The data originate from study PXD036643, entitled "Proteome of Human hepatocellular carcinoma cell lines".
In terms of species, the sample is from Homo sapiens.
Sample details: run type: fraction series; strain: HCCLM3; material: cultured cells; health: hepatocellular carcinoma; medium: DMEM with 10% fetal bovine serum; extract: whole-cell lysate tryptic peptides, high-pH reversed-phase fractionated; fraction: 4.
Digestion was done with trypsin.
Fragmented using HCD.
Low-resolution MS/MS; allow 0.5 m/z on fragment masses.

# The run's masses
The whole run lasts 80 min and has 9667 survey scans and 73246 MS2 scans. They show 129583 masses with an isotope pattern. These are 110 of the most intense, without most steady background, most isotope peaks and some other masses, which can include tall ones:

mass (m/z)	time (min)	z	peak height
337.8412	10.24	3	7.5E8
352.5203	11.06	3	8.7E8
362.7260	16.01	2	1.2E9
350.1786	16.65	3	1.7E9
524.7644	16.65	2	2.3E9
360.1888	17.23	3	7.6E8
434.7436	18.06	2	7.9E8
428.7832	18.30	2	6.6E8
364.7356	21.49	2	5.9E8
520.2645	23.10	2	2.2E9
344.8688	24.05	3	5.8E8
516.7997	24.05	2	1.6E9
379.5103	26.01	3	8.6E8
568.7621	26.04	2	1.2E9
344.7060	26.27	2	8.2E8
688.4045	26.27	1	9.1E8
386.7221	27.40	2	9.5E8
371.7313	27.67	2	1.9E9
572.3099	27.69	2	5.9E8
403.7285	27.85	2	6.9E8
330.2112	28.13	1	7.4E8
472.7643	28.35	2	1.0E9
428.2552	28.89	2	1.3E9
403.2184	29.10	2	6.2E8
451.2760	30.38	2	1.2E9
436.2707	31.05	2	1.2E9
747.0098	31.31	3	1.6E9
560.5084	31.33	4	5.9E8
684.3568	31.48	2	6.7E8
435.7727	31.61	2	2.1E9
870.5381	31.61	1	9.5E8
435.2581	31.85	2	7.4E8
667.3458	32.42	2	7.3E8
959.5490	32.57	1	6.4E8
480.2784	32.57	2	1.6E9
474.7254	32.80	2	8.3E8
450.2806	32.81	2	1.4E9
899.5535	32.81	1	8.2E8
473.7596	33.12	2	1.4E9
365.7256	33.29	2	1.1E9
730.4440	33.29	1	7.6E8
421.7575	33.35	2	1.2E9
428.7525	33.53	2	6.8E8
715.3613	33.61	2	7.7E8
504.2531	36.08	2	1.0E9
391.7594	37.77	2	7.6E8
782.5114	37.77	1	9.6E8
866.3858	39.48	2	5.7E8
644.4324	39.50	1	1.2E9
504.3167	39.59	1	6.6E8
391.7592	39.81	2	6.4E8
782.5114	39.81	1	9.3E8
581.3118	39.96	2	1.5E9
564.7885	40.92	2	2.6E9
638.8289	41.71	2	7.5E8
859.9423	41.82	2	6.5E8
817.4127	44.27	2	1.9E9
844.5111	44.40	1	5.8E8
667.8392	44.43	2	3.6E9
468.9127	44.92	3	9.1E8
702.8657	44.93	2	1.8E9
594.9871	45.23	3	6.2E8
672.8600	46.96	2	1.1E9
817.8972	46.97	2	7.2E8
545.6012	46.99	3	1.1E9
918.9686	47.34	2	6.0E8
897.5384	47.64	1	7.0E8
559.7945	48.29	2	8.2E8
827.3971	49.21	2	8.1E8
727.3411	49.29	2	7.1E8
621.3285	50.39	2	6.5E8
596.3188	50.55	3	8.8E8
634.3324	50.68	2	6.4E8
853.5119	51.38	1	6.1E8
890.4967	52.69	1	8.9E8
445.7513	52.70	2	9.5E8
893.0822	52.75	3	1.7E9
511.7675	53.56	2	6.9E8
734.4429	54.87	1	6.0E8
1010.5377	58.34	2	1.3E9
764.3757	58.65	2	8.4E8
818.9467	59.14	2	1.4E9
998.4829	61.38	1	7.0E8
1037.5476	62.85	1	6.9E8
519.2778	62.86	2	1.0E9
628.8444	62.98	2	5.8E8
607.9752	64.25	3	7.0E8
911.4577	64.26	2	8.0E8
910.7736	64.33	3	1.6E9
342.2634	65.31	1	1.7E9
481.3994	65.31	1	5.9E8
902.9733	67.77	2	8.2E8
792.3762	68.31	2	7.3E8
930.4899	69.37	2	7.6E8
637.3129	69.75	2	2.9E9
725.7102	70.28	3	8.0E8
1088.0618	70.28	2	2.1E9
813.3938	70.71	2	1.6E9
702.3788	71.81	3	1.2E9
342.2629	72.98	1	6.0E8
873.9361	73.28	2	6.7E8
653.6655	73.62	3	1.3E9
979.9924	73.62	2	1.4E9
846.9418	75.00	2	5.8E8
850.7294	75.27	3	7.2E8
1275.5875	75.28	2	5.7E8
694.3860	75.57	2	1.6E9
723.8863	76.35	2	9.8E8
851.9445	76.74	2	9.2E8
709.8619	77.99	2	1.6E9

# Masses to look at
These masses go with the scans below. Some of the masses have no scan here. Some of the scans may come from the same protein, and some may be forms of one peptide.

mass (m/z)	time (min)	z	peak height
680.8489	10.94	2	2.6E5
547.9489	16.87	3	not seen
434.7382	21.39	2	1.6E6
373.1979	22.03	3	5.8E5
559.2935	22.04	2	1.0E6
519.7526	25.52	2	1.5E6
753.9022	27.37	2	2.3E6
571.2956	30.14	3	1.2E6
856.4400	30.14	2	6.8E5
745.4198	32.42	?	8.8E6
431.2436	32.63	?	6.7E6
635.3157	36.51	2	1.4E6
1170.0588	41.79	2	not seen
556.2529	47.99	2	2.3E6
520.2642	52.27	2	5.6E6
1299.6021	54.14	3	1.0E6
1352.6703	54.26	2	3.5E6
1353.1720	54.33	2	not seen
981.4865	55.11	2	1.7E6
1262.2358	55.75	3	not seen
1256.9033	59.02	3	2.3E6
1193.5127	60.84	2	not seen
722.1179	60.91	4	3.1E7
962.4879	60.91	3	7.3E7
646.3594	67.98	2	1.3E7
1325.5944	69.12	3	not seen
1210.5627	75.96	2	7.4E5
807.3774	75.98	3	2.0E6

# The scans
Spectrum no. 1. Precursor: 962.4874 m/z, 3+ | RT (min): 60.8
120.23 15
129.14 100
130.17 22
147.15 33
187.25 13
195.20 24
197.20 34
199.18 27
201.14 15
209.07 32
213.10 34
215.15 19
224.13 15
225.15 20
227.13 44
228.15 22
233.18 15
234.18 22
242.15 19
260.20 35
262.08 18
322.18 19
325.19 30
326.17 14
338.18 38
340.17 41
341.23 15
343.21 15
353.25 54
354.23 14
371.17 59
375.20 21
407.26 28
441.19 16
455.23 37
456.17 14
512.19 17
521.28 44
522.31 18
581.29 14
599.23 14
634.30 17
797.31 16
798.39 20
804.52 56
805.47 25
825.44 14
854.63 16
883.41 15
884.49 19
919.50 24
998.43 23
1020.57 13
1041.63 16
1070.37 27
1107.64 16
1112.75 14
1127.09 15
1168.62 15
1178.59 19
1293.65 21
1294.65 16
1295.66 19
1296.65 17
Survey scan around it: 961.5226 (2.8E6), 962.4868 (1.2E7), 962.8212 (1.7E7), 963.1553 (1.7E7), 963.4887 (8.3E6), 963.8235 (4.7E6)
Fragment assignments: 147.15 = y(1) +K, 260.20 = y(2) +I, 407.26 = y(3) +F, 521.28 = y(4) +N, 804.52 = y(7) +GLI, 919.50 = y(8) +N(deam), 1020.57 = y(9) +T, 1107.64 = y(10) +S, 1178.59 = y(11) +A, 1293.65 = y(12) +D, 242.15 = b(2) +KI, 371.17 = b(3) +E, 825.44 = b(7), 1168.62 = b(11), 854.63 = b(16)++, 1041.63 = b(20)++, 1070.37 = b(21)++ +G, 129.14 = y(1)-H2O, 224.13 = b(2)-H2O, 225.15 = b(2)-NH3, 353.25 = b(3)-H2O, 343.21 = a(3), 634.30 = y(5) or b(12)++, 522.31 = y(4) isotope, 805.47 = y(7) isotope, 1294.65 = y(12) isotope
Sequence: KIEPELDGSAQVTSHDASTN(deam)GLINFIK
Reliability: near certain, 99%

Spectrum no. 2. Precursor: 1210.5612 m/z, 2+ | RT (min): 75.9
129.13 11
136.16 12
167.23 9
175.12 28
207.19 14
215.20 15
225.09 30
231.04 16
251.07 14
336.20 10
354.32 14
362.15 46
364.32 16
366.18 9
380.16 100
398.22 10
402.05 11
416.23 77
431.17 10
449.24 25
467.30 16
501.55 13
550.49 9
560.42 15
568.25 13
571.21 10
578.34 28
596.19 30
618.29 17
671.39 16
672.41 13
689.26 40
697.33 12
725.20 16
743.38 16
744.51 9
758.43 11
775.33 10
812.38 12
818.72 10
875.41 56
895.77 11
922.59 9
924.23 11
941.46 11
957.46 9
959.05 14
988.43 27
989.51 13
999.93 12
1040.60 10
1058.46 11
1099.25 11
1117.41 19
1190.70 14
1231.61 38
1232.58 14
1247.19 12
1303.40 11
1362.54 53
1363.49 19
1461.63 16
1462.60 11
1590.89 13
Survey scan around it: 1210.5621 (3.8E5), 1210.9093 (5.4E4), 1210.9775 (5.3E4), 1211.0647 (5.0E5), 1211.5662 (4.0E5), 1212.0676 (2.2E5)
Fragment assignments: 175.12 = y(1) +R, 416.23 = y(3) +QI, 618.29 = y(5) +SD, 689.26 = y(6) +A, 875.41 = y(7) +W, 988.43 = y(8) +I, 1117.41 = y(9) +E, 1231.61 = y(10) +N, 1362.54 = y(11) +M, 1461.63 = y(12) +V, 1590.89 = y(13) +E, 380.16 = b(3) +ELH, 467.30 = b(4) +S, 596.19 = b(5) +E, 743.38 = b(6) +F, 1058.46 = b(9) +SEV, 1303.40 = b(11) +MN, 398.22 = y(3)-H2O, 671.39 = y(6)-H2O, 225.09 = b(2)-H2O, 362.15 = b(3)-H2O, 449.24 = b(4)-H2O, 578.34 = b(5)-H2O, 725.20 = b(6)-H2O, 812.38 = b(7)-H2O, 941.46 = b(8)-H2O, 1040.60 = b(9)-H2O, 215.20 = a(2), 568.25 = a(5), 744.51 = b(6) isotope, 989.51 = y(8) isotope, 1232.58 = y(10) isotope, 1363.49 = y(11) isotope, 1462.60 = y(12) isotope
Sequence: ELHSEFSEVMNEIWASDQIR
Reliability: near certain, 99%

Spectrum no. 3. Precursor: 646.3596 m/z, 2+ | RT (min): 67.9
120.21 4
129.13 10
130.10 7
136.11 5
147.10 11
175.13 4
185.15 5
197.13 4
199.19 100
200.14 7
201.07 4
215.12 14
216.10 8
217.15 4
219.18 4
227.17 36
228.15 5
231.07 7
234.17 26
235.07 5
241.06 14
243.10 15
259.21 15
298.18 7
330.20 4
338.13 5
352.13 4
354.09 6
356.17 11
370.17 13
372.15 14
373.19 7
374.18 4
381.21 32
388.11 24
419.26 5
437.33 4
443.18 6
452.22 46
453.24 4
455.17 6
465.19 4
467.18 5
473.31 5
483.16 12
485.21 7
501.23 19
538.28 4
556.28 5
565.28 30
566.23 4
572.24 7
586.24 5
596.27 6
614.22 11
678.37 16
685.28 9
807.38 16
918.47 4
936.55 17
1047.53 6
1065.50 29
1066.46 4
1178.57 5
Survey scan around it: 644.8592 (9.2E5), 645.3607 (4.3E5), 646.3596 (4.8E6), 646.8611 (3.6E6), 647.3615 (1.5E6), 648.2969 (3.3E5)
Fragment assignments: 147.10 = y(1) +K, 234.17 = y(2) +S, 381.21 = y(3) +F, 452.22 = y(4) +A, 565.28 = y(5) +I, 678.37 = y(6) +I, 807.38 = y(7) +E, 936.55 = y(8) +E, 1065.50 = y(9) +E, 1178.57 = y(10) +L, 227.17 = b(2) +LL, 356.17 = b(3) +E, 485.21 = b(4) +E, 614.22 = b(5) +E, 129.13 = y(1)-H2O, 918.47 = y(8)-H2O, 1047.53 = y(9)-H2O, 338.13 = b(3)-H2O, 467.18 = b(4)-H2O, 596.27 = b(5)-H2O, 199.19 = a(2), 586.24 = a(5), 453.24 = y(4) isotope, 566.23 = y(5) isotope, 1066.46 = y(9) isotope
Sequence: LLEEEIIAFSK
Reliability: near certain, 99%

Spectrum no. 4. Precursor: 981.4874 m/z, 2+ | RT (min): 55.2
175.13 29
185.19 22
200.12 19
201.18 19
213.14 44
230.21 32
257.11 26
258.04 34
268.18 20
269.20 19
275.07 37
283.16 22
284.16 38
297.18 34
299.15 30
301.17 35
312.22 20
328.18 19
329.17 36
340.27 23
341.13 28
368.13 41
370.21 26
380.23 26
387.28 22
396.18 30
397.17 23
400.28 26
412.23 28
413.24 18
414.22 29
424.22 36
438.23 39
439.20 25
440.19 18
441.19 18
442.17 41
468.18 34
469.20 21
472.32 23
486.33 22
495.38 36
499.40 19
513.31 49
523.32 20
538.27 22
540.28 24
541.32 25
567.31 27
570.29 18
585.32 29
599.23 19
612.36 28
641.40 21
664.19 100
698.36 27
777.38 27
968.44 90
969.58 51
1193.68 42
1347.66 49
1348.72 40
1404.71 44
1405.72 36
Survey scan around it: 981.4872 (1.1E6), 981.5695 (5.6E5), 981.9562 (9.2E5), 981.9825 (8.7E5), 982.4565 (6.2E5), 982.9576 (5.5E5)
Fragment assignments: 175.13 = y(1) +R, 538.27 = y(4) +SYI, 968.44 = y(8), 1193.68 = y(10) +PQ, 1347.66 = y(12) +PG, 1404.71 = y(13) +G, 258.04 = b(3) +EGA, 297.18 = b(4)-H2O, 368.13 = b(5)-H2O, 540.28 = b(7)-H2O, 230.21 = a(3), 969.58 = y(8) isotope, 1348.72 = y(12) isotope, 1405.72 = y(13) isotope
Sequence: EGAGAATGPGPQPGLYSYIR
Reliability: very likely, 90%

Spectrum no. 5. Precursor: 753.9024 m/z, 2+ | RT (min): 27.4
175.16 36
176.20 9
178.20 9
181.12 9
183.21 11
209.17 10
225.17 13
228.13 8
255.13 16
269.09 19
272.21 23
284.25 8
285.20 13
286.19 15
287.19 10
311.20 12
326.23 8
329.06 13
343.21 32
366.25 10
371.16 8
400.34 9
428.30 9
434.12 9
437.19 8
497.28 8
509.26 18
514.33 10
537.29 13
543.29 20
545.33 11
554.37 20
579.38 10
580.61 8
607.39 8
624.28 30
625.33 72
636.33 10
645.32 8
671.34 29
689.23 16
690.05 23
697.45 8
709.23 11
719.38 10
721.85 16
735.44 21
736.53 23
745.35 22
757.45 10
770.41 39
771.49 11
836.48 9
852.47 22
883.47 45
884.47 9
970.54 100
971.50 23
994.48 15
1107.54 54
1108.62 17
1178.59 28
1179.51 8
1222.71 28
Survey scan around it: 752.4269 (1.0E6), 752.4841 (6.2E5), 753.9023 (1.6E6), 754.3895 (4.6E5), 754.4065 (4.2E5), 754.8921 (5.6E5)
Fragment assignments: 175.16 = y(1) +R, 272.21 = y(2) +P, 343.21 = y(3) +A, 543.29 = y(5) +AE, 671.34 = y(6) +Q, 770.41 = y(7) +V, 883.47 = y(8) +L, 970.54 = y(9) +S, 1107.54 = y(10) +H, 554.37 = y(10)++, 1178.59 = y(11) +A, 697.45 = y(13)++ +SQ, 329.06 = b(3) +LSQ, 400.34 = b(4) +A, 537.29 = b(5) +H, 624.28 = b(6) +S, 836.48 = b(8) +LV, 255.13 = y(2)-NH3, 311.20 = b(3)-H2O, 719.38 = b(7)-H2O, 509.26 = a(5), 771.49 = y(7) isotope, 884.47 = y(8) isotope, 971.50 = y(9) isotope, 1108.62 = y(10) isotope, 1179.51 = y(11) isotope
Sequence: LSQAHSLVQAEAPR
Reliability: near certain, 99%

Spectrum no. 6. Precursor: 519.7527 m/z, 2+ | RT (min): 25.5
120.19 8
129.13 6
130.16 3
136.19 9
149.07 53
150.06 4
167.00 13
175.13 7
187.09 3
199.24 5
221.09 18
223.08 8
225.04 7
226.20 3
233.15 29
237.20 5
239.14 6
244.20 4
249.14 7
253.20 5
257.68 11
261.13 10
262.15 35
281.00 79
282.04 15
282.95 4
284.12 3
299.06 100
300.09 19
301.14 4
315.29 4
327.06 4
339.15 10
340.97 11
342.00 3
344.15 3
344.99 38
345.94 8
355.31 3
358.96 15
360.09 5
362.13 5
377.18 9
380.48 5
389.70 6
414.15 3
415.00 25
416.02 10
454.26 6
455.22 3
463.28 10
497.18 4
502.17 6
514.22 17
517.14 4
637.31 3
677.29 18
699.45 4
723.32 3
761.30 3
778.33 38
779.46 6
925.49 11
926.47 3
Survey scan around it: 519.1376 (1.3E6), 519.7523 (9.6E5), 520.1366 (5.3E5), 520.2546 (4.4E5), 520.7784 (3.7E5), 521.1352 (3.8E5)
Fragment assignments: 175.13 = y(1) +R, 262.15 = y(2) +S, 377.18 = y(3) +D, 514.22 = y(4) +H, 257.68 = y(4)++, 677.29 = y(5) +Y, 339.15 = y(5)++, 778.33 = y(6) +T, 925.49 = y(7) +F, 463.28 = y(7)++, 261.13 = b(2) +LF, 362.13 = b(3) +T, 761.30 = y(6)-NH3, 344.15 = b(3)-H2O, 233.15 = a(2), 120.19 = Imm-F, 136.19 = Imm-Y, 779.46 = y(6) isotope, 926.47 = y(7) isotope
Sequence: LFTYHDSR
Reliability: near certain, 99%

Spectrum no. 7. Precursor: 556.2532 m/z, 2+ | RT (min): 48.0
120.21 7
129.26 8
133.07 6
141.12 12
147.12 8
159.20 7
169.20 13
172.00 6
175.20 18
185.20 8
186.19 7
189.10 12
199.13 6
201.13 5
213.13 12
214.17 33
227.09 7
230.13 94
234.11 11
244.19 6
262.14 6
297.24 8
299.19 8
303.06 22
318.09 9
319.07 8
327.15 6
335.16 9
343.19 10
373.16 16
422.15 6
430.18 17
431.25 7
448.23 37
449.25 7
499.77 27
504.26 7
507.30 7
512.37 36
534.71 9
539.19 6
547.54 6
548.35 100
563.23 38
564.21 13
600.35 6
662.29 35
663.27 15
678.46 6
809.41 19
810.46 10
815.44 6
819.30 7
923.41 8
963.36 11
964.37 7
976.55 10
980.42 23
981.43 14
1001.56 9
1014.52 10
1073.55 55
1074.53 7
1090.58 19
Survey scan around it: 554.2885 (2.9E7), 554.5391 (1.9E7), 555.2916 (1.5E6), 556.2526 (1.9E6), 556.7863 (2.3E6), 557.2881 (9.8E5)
Fragment assignments: 175.20 = y(1) +R, 335.16 = y(2) +C(cam), 448.23 = y(3) +L, 563.23 = y(4) +D, 662.29 = y(5) +V, 809.41 = y(6) +F, 923.41 = y(7) +N, 980.42 = y(8) +G, 189.10 = b(2) +MG, 303.06 = b(3) +N, 318.09 = y(2)-NH3, 430.18 = y(3)-H2O, 963.36 = y(8)-NH3, 172.00 = b(2)-NH3, 422.15 = a(4), 120.21 = Imm-F, 449.25 = y(3) isotope, 564.21 = y(4) isotope, 663.27 = y(5) isotope, 810.46 = y(6) isotope, 964.37 = y(8)-NH3 isotope, 981.43 = y(8) isotope
Sequence: MGNFVDLC(cam)R
Reliability: near certain, 99%

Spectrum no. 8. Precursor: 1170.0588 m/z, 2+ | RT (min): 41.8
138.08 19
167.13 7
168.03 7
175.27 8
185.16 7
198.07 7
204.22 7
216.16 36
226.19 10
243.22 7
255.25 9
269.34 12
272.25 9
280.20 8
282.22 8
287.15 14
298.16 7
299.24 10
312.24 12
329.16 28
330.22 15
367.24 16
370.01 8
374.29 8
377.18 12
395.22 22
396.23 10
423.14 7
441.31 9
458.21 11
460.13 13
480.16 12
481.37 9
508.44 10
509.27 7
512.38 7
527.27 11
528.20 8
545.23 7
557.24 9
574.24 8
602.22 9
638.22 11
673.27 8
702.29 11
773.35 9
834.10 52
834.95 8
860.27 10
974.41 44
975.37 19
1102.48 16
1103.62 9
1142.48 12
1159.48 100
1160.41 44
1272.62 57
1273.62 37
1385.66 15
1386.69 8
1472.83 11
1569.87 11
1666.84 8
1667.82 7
Fragment assignments: 175.27 = y(1) +R, 272.25 = y(2) +P, 329.16 = y(3) +G, 460.13 = y(4) +M, 574.24 = y(5) +N, 702.29 = y(6) +Q, 773.35 = y(7) +A, 860.27 = y(8) +S, 974.41 = y(10) +GG, 1102.48 = y(11) +Q, 1159.48 = y(12) +G, 1272.62 = y(13) +L, 1385.66 = y(14) +I, 1472.83 = y(15) +S, 1569.87 = y(16) +P, 1666.84 = y(17) +P, 834.10 = y(17)++, 216.16 = b(2) +SQ, 287.15 = b(3) +A, 374.29 = b(4) +S, 545.23 = b(6) +GN, 673.27 = b(7) +Q, 312.24 = y(3)-NH3, 557.24 = y(5)-NH3, 1142.48 = y(12)-NH3, 198.07 = b(2)-H2O, 527.27 = b(6)-H2O, 975.37 = y(10) isotope, 1103.62 = y(11) isotope, 1160.41 = y(12) isotope, 1273.62 = y(13) isotope, 1386.69 = y(14) isotope, 1667.82 = y(17) isotope
Sequence: SQASGNQPPSILGQGGSAQNMGPR
Reliability: near certain, 99%

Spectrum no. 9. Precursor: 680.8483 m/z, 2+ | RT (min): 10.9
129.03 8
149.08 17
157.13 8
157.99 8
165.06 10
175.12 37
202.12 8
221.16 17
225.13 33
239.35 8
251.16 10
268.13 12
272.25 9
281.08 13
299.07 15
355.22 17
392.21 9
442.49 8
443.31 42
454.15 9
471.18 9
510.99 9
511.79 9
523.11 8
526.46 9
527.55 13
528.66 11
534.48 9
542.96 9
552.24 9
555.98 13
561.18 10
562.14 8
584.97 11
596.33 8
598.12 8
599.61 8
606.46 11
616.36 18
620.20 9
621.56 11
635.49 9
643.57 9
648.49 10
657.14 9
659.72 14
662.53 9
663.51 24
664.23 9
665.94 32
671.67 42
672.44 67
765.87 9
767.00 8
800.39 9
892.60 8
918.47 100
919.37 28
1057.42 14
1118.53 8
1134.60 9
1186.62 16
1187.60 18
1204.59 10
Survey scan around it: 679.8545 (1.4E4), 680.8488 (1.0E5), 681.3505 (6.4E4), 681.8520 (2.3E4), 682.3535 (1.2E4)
Fragment assignments: 175.12 = y(1) +R, 918.47 = y(9), 443.31 = b(4), 1186.62 = b(12), 157.13 = y(1)-H2O, 635.49 = b(6)-H2O, 671.67 = precursor-H2O++, 919.37 = y(9) isotope
Sequence: ASQRPLSSSASNR
Reliability: toss-up, 60%

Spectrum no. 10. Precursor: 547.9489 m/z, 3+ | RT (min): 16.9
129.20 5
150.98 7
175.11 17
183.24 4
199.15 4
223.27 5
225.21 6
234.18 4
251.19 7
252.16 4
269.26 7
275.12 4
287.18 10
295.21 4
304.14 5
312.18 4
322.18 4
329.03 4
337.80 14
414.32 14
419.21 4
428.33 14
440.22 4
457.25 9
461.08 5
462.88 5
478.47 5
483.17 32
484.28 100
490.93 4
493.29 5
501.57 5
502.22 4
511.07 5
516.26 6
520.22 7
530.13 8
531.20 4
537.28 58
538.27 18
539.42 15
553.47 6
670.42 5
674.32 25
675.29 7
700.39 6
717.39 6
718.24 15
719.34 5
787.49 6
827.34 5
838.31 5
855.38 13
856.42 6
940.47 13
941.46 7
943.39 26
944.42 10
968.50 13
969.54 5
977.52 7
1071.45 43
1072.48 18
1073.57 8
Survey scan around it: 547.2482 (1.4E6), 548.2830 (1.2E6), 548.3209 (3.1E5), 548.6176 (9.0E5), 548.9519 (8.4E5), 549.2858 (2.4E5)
Fragment assignments: 175.11 = y(1) +R, 312.18 = y(2) +H, 440.22 = y(3) +Q, 537.28 = y(4) +P, 269.26 = y(4)++, 674.32 = y(5) +H, 337.80 = y(5)++, 787.49 = y(6) +L, 462.88 = y(7)++ +H, 304.14 = b(2) +FR, 516.26 = b(4) +PD, 718.24 = b(6) +TT, 855.38 = b(7) +H, 428.33 = b(7)++, 968.50 = b(8) +L, 553.47 = b(9)++ +H, 520.22 = y(4)-NH3, 287.18 = b(2)-NH3, 940.47 = a(8), 538.27 = y(4) isotope, 675.29 = y(5) isotope, 719.34 = b(6) isotope, 856.42 = b(7) isotope, 969.54 = b(8) isotope
Sequence: FRPDTTHLHPQHR
Reliability: near certain, 99%

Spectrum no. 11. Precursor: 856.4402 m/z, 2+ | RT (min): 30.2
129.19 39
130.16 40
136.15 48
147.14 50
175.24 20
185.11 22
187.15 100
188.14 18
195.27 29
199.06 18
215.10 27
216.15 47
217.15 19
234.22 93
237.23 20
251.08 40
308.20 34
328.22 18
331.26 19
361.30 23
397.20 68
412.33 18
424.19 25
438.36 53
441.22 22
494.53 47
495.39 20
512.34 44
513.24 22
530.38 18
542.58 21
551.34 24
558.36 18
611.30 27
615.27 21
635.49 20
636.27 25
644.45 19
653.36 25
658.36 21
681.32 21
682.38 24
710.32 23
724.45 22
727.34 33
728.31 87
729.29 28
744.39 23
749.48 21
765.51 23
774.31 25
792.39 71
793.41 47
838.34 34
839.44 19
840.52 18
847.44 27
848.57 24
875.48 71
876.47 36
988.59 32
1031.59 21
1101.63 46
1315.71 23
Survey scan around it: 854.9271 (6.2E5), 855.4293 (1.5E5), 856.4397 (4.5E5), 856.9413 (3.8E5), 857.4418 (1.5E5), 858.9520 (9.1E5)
Fragment assignments: 147.14 = y(1) +K, 234.22 = y(2) +S, 397.20 = y(3) +Y, 512.34 = y(4) +D, 611.30 = y(5) +V, 724.45 = y(6) +L, 1031.59 = y(9) +GHI, 749.48 = y(13)++, 215.10 = b(2) +TL, 681.32 = b(6), 875.48 = b(8) +GH, 438.36 = b(8)++, 988.59 = b(9) +I, 1101.63 = b(10) +L, 551.34 = b(10)++, 1315.71 = b(12) +VD, 658.36 = b(12)++, 129.19 = y(1)-H2O, 130.16 = y(1)-NH3, 216.15 = y(2)-H2O, 412.33 = b(4)-H2O, 187.15 = a(2), 653.36 = a(6), 136.15 = Imm-Y, 876.47 = b(8) isotope
Sequence: TLNTNHGHILVDYSK
Reliability: near certain, 99%

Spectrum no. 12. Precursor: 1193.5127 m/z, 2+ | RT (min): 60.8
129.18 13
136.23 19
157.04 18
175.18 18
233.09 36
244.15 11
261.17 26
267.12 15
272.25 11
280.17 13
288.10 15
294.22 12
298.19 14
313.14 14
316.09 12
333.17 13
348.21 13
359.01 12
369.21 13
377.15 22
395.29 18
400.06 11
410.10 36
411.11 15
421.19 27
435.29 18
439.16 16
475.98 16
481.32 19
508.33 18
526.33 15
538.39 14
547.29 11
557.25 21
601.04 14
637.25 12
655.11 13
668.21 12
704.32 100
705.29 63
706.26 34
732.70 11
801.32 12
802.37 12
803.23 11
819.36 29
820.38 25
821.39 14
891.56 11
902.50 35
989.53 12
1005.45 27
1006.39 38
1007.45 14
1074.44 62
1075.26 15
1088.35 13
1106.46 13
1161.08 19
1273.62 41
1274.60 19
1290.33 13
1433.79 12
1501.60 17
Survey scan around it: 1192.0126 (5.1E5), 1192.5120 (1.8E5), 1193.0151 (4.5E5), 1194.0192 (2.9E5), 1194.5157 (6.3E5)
Fragment assignments: 175.18 = y(1) +R, 272.25 = y(2) +P, 435.29 = y(3) +Y, 902.50 = y(7), 1074.44 = y(9) +GD, 1501.60 = y(13), 439.16 = b(3) +DYC(cam), 157.04 = y(1)-H2O, 1273.62 = y(11)-NH3, 261.17 = b(2)-H2O, 421.19 = b(3)-H2O, 655.11 = b(5)-H2O, 136.23 = Imm-Y, 1075.26 = y(9) isotope, 1274.60 = y(11)-NH3 isotope
Sequence: DYC(cam)FSVIPNTN(deam)GDIC(cam)GHYPR
Reliability: likely, 75%

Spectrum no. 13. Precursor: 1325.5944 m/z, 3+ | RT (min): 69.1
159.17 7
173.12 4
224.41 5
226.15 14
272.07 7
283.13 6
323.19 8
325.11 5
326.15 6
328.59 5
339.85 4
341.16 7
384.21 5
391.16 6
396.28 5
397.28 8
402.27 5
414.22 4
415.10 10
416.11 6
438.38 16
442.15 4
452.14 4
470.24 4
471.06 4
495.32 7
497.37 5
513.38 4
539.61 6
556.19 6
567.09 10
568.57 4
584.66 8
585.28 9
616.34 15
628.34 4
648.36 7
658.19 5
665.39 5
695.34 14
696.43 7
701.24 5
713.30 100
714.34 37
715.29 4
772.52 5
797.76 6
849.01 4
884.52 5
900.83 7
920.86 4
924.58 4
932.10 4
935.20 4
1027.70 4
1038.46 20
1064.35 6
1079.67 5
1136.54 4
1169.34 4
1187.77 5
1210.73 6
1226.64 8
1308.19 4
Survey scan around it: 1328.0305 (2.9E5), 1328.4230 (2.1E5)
Fragment assignments: 391.16 = y(3) +DEK, 616.34 = y(5) +PK, 713.30 = y(6) +P, 1038.46 = y(9) +PLD, 173.12 = b(2) +DG, 415.10 = b(4) +QN, 695.34 = y(6)-H2O, 283.13 = b(3)-H2O, 159.17 = Imm-W, 696.43 = y(6)-H2O isotope, 714.34 = y(6) isotope
Sequence: DGQNWTSLYTHVDDC(cam)SLNEPGSTATWPLDPPKDEK at M+1
Reliability: toss-up, 50%
Close rivals: DGQNWTSLYTHVDDC(cam)SLN(deam)EPGSTATWPLDPPKDEK (long shot, 5%)

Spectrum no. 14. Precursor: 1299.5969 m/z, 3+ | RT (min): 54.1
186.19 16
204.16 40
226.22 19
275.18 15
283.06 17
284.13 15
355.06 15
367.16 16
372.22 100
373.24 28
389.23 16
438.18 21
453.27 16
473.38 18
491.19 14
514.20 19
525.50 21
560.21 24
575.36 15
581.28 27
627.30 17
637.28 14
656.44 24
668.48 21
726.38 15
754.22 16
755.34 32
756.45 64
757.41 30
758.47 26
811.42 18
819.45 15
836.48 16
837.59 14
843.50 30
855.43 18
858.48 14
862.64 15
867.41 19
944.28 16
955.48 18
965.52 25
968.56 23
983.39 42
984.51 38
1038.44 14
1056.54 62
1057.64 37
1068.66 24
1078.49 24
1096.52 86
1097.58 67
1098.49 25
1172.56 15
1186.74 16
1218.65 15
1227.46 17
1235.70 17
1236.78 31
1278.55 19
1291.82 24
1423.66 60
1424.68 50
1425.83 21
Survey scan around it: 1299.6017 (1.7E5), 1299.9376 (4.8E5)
Fragment assignments: 204.16 = y(2) +GK, 275.18 = y(3) +A, 372.22 = y(4) +P, 473.38 = y(5) +T, 560.21 = y(6) +S, 756.45 = y(8) +PV, 843.50 = y(9) +S, 1172.56 = y(12) +SLE, 1423.66 = y(15) +PGP, 367.16 = b(3) +KTH, 755.34 = b(6) +LC(cam)D, 983.39 = b(8) +VE, 1096.52 = b(9) +I, 836.48 = b(7)-H2O, 965.52 = b(8)-H2O, 955.48 = y(10)-NH3 or a(8), 373.24 = y(4) isotope, 757.41 = y(8) isotope, 1097.58 = b(9) isotope, 1424.68 = y(15) isotope
Sequence: KTHLC(cam)DVEIPGQGPMC(cam)ESN(deam)STMPGPSLESPVSTPAGK
Reliability: toss-up, 45%
Close rivals: KTHLC(cam)DVEIPGQGPMC(cam)ESNSTMPGPSLESPVSTPAGK at M+1 (long shot, 30%); KTHLC(cam)DVEIPGQ(deam)GPMC(cam)ESNSTMPGPSLESPVSTPAGK (long shot, 15%)

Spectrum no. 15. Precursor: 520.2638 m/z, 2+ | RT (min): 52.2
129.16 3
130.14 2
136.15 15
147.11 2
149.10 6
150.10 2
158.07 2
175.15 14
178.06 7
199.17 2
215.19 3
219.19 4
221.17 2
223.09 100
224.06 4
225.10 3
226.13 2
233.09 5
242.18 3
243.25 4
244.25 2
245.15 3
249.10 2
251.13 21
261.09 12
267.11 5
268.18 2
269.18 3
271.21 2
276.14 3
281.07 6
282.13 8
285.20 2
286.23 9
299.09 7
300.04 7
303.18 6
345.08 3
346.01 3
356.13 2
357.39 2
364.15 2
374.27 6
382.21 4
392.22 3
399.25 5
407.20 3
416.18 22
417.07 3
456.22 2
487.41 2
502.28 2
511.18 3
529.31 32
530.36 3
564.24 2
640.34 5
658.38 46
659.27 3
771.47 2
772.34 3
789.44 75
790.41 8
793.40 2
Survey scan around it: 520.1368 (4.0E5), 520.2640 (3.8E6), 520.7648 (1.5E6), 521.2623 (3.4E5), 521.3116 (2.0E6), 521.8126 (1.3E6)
Fragment assignments: 175.15 = y(1) +R, 303.18 = y(2) +Q, 416.18 = y(3) +L, 529.31 = y(4) +L, 658.38 = y(5) +E, 789.44 = y(6) +M, 251.13 = b(2) +SY, 382.21 = b(3) +M, 511.18 = b(4) +E, 285.20 = y(2)-H2O, 286.23 = y(2)-NH3, 399.25 = y(3)-NH3, 640.34 = y(5)-H2O, 771.47 = y(6)-H2O, 233.09 = b(2)-H2O, 364.15 = b(3)-H2O, 223.09 = a(2), 136.15 = Imm-Y, 417.07 = y(3) isotope, 530.36 = y(4) isotope, 659.27 = y(5) isotope, 790.41 = y(6) isotope
Sequence: SYMELLQR
Reliability: near certain, 99%

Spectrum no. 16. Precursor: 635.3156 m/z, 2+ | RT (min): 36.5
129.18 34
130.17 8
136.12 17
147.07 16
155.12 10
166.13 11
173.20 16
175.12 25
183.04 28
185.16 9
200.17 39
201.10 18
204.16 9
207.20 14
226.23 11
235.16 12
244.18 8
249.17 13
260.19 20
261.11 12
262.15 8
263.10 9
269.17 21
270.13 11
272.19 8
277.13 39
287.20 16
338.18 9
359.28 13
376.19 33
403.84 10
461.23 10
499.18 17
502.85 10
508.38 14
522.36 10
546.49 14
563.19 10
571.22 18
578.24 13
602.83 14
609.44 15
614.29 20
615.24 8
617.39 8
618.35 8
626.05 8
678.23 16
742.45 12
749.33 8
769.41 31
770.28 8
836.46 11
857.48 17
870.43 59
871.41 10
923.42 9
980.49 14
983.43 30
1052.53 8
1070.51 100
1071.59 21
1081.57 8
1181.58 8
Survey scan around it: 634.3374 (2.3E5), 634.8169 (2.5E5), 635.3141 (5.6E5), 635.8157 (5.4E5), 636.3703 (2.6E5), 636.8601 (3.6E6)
Fragment assignments: 175.12 = y(1) +R, 338.18 = y(2) +Y, 508.38 = y(4) +GL, 609.44 = y(5) +T, 769.41 = y(6) +C(cam), 870.43 = y(7) +T, 983.43 = y(8) +L, 1070.51 = y(9) +S, 200.17 = b(2) +AQ, 287.20 = b(3) +S, 376.19 = y(6)-H2O++, 1052.53 = y(9)-H2O, 1181.58 = y(10)-NH3, 183.04 = b(2)-NH3, 269.17 = b(3)-H2O, 136.12 = Imm-Y, 770.28 = y(6) isotope, 871.41 = y(7) isotope, 1071.59 = y(9) isotope
Sequence: AQSLTC(cam)TGLYR
Reliability: near certain, 99%

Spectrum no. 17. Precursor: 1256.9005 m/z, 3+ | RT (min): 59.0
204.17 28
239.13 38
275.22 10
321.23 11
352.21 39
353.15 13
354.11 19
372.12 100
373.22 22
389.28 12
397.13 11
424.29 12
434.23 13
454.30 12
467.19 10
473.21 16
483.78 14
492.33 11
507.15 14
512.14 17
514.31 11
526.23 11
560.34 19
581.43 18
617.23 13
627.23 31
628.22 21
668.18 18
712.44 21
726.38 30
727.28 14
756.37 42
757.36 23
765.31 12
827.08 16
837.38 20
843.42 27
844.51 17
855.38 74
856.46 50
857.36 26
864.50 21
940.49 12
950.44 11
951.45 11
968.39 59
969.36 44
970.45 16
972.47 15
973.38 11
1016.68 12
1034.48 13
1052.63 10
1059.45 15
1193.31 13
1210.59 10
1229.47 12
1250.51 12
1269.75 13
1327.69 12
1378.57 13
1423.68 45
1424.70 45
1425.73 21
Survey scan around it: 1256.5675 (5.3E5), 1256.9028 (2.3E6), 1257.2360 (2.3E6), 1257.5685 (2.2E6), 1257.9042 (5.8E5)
Fragment assignments: 204.17 = y(2) +GK, 275.22 = y(3) +A, 372.12 = y(4) +P, 473.21 = y(5) +T, 560.34 = y(6) +S, 756.37 = y(8) +PV, 843.42 = y(9) +S, 972.47 = y(10) +E, 1269.75 = y(13) +PSL, 1423.68 = y(15) +PG, 712.44 = y(15)++, 239.13 = b(2) +TH, 352.21 = b(3) +L, 512.14 = b(4) +C(cam), 627.23 = b(5) +D, 726.38 = b(6) +V, 855.38 = b(7) +E, 968.39 = b(8) +I, 837.38 = b(7)-H2O, 950.44 = b(8)-H2O, 940.49 = a(8), 353.15 = b(3) isotope, 373.22 = y(4) isotope, 727.28 = b(6) isotope, 757.36 = y(8) isotope, 844.51 = y(9) isotope, 856.46 = b(7) isotope, 969.36 = b(8) isotope, 973.38 = y(10) isotope, 1424.70 = y(15) isotope
Sequence: THLC(cam)DVEIPGQGPMC(cam)ESNSTMPGPSLESPVSTPAGK at M+1
Reliability: likely, 70%
Close rivals: THLC(cam)DVEIPGQGPMC(cam)ESN(deam)STMPGPSLESPVSTPAGK (long shot, 15%)

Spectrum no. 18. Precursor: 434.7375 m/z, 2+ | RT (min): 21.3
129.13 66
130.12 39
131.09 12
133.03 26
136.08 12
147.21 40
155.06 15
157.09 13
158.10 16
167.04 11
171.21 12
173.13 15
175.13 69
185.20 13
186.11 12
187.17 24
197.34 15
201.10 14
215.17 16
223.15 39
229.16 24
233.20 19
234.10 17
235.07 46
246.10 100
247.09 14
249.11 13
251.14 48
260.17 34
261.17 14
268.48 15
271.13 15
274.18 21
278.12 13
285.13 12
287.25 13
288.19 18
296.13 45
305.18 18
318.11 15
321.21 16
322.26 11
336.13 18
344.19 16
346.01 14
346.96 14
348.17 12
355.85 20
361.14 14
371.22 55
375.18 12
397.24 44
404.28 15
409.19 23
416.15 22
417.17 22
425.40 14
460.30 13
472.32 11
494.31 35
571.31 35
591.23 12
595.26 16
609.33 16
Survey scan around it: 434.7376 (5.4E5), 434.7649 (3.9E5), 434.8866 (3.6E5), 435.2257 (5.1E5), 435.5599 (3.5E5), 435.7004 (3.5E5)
Fragment assignments: 147.21 = y(1) +K, 260.17 = y(2) +L, 397.24 = y(3) +H, 494.31 = y(4) +P, 595.26 = y(5) +T, 274.18 = b(2) +C(cam)L, 375.18 = b(3) +T, 472.32 = b(4) +P, 609.33 = b(5) +H, 129.13 = y(1)-H2O, 591.23 = b(5)-H2O, 133.03 = a(1), 246.10 = a(2)
Sequence: C(cam)LTPHLK
Reliability: very likely, 95%

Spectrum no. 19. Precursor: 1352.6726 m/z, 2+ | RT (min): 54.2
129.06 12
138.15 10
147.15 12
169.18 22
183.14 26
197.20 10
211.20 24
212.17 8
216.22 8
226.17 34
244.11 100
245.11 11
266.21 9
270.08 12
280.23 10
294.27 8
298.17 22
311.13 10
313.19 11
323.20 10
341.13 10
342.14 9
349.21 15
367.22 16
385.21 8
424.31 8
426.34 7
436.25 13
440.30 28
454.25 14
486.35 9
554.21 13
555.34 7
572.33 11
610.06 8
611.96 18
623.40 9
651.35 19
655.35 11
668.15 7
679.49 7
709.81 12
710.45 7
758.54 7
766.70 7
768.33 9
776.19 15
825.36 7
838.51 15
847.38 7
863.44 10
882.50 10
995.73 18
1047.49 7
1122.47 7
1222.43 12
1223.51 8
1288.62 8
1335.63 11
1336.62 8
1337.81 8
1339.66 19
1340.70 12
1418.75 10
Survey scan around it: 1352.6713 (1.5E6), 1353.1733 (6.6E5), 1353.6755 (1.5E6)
Fragment assignments: 147.15 = y(1) +K, 440.30 = y(4) +PVP, 554.21 = y(5) +N, 655.35 = y(6) +T, 768.33 = y(7) +I, 1339.66 = y(12), 995.73 = y(18)++, 341.13 = b(4), 454.25 = b(5) +L, 129.06 = y(1)-H2O, 323.20 = b(4)-H2O, 436.25 = b(5)-H2O, 216.22 = a(3), 313.19 = a(4), 426.34 = a(5), 1337.81 = a(14), 226.17 = y(2)-H2O or b(3)-H2O, 244.11 = y(2) or b(3), 1340.70 = y(12) isotope
Sequence: GSVPLSSSPPATHFPDETEITNPVPK
Reliability: very likely, 90%

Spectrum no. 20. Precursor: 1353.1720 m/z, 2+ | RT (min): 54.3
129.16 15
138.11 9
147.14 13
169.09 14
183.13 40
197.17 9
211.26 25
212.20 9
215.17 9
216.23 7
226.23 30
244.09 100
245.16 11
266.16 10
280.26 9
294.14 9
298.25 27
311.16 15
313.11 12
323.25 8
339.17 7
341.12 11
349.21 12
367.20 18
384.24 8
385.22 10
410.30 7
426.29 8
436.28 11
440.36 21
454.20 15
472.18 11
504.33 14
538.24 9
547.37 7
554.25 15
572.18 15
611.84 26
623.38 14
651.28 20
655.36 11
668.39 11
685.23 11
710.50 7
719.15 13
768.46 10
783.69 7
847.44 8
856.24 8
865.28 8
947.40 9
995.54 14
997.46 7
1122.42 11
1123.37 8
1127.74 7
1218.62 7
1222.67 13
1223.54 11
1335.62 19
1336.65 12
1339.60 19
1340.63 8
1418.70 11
Fragment assignments: 147.14 = y(1) +K, 440.36 = y(4) +PVP, 554.25 = y(5) +N, 655.36 = y(6) +T, 768.46 = y(7) +I, 1339.60 = y(12), 947.40 = y(17)++, 995.54 = y(18)++ +P, 341.12 = b(4), 454.20 = b(5) +L, 1218.62 = b(13), 323.25 = b(4)-H2O, 436.28 = b(5)-H2O, 313.11 = a(4), 426.29 = a(5), 226.23 = y(2)-H2O or b(3)-H2O, 244.09 = y(2) or b(3), 1340.63 = y(12) isotope
Sequence: GSVPLSSSPPATHFPDETEITNPVPK at M+1
Reliability: near certain, 99%

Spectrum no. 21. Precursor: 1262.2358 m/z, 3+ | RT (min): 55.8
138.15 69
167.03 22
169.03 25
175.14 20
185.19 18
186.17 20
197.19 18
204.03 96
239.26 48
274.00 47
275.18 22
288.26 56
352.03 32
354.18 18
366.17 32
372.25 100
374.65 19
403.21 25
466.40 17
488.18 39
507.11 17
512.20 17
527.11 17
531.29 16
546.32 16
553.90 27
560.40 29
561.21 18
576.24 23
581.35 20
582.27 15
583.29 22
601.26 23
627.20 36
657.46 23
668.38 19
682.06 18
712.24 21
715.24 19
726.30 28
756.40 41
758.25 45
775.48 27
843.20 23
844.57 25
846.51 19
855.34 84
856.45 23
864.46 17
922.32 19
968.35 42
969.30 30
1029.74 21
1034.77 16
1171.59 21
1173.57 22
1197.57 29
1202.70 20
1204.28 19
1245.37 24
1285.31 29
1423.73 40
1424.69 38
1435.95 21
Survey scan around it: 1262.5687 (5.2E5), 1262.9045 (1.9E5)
Fragment assignments: 204.03 = y(2) +GK, 275.18 = y(3) +A, 138.15 = y(3)++, 372.25 = y(4) +P, 560.40 = y(6) +ST, 756.40 = y(8) +PV, 1423.73 = y(15), 239.26 = b(2) +TH, 352.03 = b(3) +L, 512.20 = b(4) +C(cam), 627.20 = b(5) +D, 726.30 = b(6) +V, 855.34 = b(7) +E, 968.35 = b(8) +I, 186.17 = y(2)-H2O, 354.18 = y(4)-H2O, 969.30 = b(8) isotope, 1424.69 = y(15) isotope
Sequence: THLC(cam)DVEIPGQGPM(ox)C(cam)ESNSTMPGPSLESPVSTPAGK at M+1
Reliability: likely, 70%
Close rivals: THLC(cam)DVEIPGQGPMC(cam)ESNSTM(ox)PGPSLESPVSTPAGK at M+1 (long shot, 20%)

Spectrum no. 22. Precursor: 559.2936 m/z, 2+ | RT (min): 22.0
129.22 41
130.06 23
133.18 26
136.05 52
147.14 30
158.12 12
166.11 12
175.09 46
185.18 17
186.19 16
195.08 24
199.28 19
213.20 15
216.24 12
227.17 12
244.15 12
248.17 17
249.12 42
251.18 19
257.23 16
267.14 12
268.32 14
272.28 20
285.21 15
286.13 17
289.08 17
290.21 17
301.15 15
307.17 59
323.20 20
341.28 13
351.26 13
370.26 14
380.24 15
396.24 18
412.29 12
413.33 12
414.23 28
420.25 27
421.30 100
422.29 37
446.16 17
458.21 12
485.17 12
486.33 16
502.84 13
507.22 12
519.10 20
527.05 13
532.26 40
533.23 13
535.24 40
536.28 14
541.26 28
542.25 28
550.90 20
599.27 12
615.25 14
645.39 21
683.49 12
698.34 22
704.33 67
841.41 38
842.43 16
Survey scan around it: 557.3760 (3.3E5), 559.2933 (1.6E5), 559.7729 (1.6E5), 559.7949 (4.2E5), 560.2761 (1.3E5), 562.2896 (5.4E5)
Fragment assignments: 147.14 = y(1) +K, 307.17 = y(2) +C(cam), 420.25 = y(3) +L, 704.33 = y(6) +GQV, 841.41 = y(7) +H, 421.30 = y(7)++, 502.84 = y(8)++ +Y, 414.23 = b(3) +LYH, 599.27 = b(5) +GQ, 698.34 = b(6) +V, 396.24 = b(3)-H2O, 249.12 = a(2), 136.05 = Imm-Y, 842.43 = y(7) isotope
Sequence: LYHGQVLC(cam)K
Reliability: near certain, 99%

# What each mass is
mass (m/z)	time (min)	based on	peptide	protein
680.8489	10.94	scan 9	ASQRPLSSSASNR (uncertain)	HECTD1, if the peptide is right
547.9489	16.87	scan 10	FRPDTTHLHPQHR	PATL1
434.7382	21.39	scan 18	C(cam)LTPHLK	CIP2A
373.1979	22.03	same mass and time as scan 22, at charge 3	LYHGQVLC(cam)K	HADHA
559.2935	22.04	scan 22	LYHGQVLC(cam)K	HADHA
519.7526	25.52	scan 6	LFTYHDSR	SEPTIN10
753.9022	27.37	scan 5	LSQAHSLVQAEAPR	TIMM29
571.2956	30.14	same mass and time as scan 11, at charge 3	TLNTNHGHILVDYSK	GPI
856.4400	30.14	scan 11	TLNTNHGHILVDYSK	GPI
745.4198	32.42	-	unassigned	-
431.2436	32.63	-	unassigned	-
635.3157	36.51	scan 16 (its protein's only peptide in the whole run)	AQSLTC(cam)TGLYR	SNX21 (rests on one peptide)
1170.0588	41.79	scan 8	SQASGNQPPSILGQGGSAQNMGPR	NCOA5
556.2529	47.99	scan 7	MGNFVDLC(cam)R	TRMT2A
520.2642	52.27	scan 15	SYMELLQR	CIP2A
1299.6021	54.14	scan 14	KTHLC(cam)DVEIPGQGPMC(cam)ESN(deam)STMPGPSLESPVSTPAGK (uncertain)	NIT1
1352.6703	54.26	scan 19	GSVPLSSSPPATHFPDETEITNPVPK	TOP2A
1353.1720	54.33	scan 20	GSVPLSSSPPATHFPDETEITNPVPK at M+1	TOP2A
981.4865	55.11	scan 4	EGAGAATGPGPQPGLYSYIR	TRMT2A
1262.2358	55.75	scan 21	THLC(cam)DVEIPGQGPM(ox)C(cam)ESNSTMPGPSLESPVSTPAGK at M+1 (site uncertain)	NIT1
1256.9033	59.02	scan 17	THLC(cam)DVEIPGQGPMC(cam)ESNSTMPGPSLESPVSTPAGK at M+1 (modification uncertain)	NIT1
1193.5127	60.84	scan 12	DYC(cam)FSVIPNTN(deam)GDIC(cam)GHYPR (uncertain)	MTMR14, if the peptide is right
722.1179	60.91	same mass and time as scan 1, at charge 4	KIEPELDGSAQVTSHDASTN(deam)GLINFIK	GPI
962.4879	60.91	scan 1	KIEPELDGSAQVTSHDASTN(deam)GLINFIK	GPI
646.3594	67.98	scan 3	LLEEEIIAFSK	SEPTIN10
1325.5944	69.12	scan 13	DGQNWTSLYTHVDDC(cam)SLNEPGSTATWPLDPPKDEK at M+1 (uncertain)	HECTD1, if the peptide is right
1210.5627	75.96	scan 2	ELHSEFSEVMNEIWASDQIR	HADHA
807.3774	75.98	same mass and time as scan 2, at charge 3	ELHSEFSEVMNEIWASDQIR	HADHA

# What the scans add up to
- Scans 1 and 11: 2 peptides of Glucose-6-phosphate isomerase (GPI, P06744). These scans cover residues 43-57 and 524-550 of its 558 residues.
- Scans 2 and 22: 2 peptides of Trifunctional enzyme subunit alpha, mitochondrial (HADHA, P40939). These scans cover residues 67-86 and 342-350 of its 763 residues.
- Scans 3 and 6: 2 peptides of Septin-10 (SEPTIN10, Q9P0V9). These scans cover residues 164-171 and 412-422 of its 454 residues.
- Scans 4 and 7: 2 peptides of tRNA (uracil-5-)-methyltransferase homolog A (TRMT2A, Q8IZ69). These scans cover residues 45-64 and 544-552 of its 625 residues.
- Scans 14, 17 and 21: 2 peptides of Deaminated glutathione amidase (NIT1, Q86X76). These scans cover residues 161-197 of its 327 residues.
- Scans 15 and 18: 2 peptides of Protein CIP2A (CIP2A, Q8TCG1). These scans cover residues 583-589 and 730-737 of its 905 residues.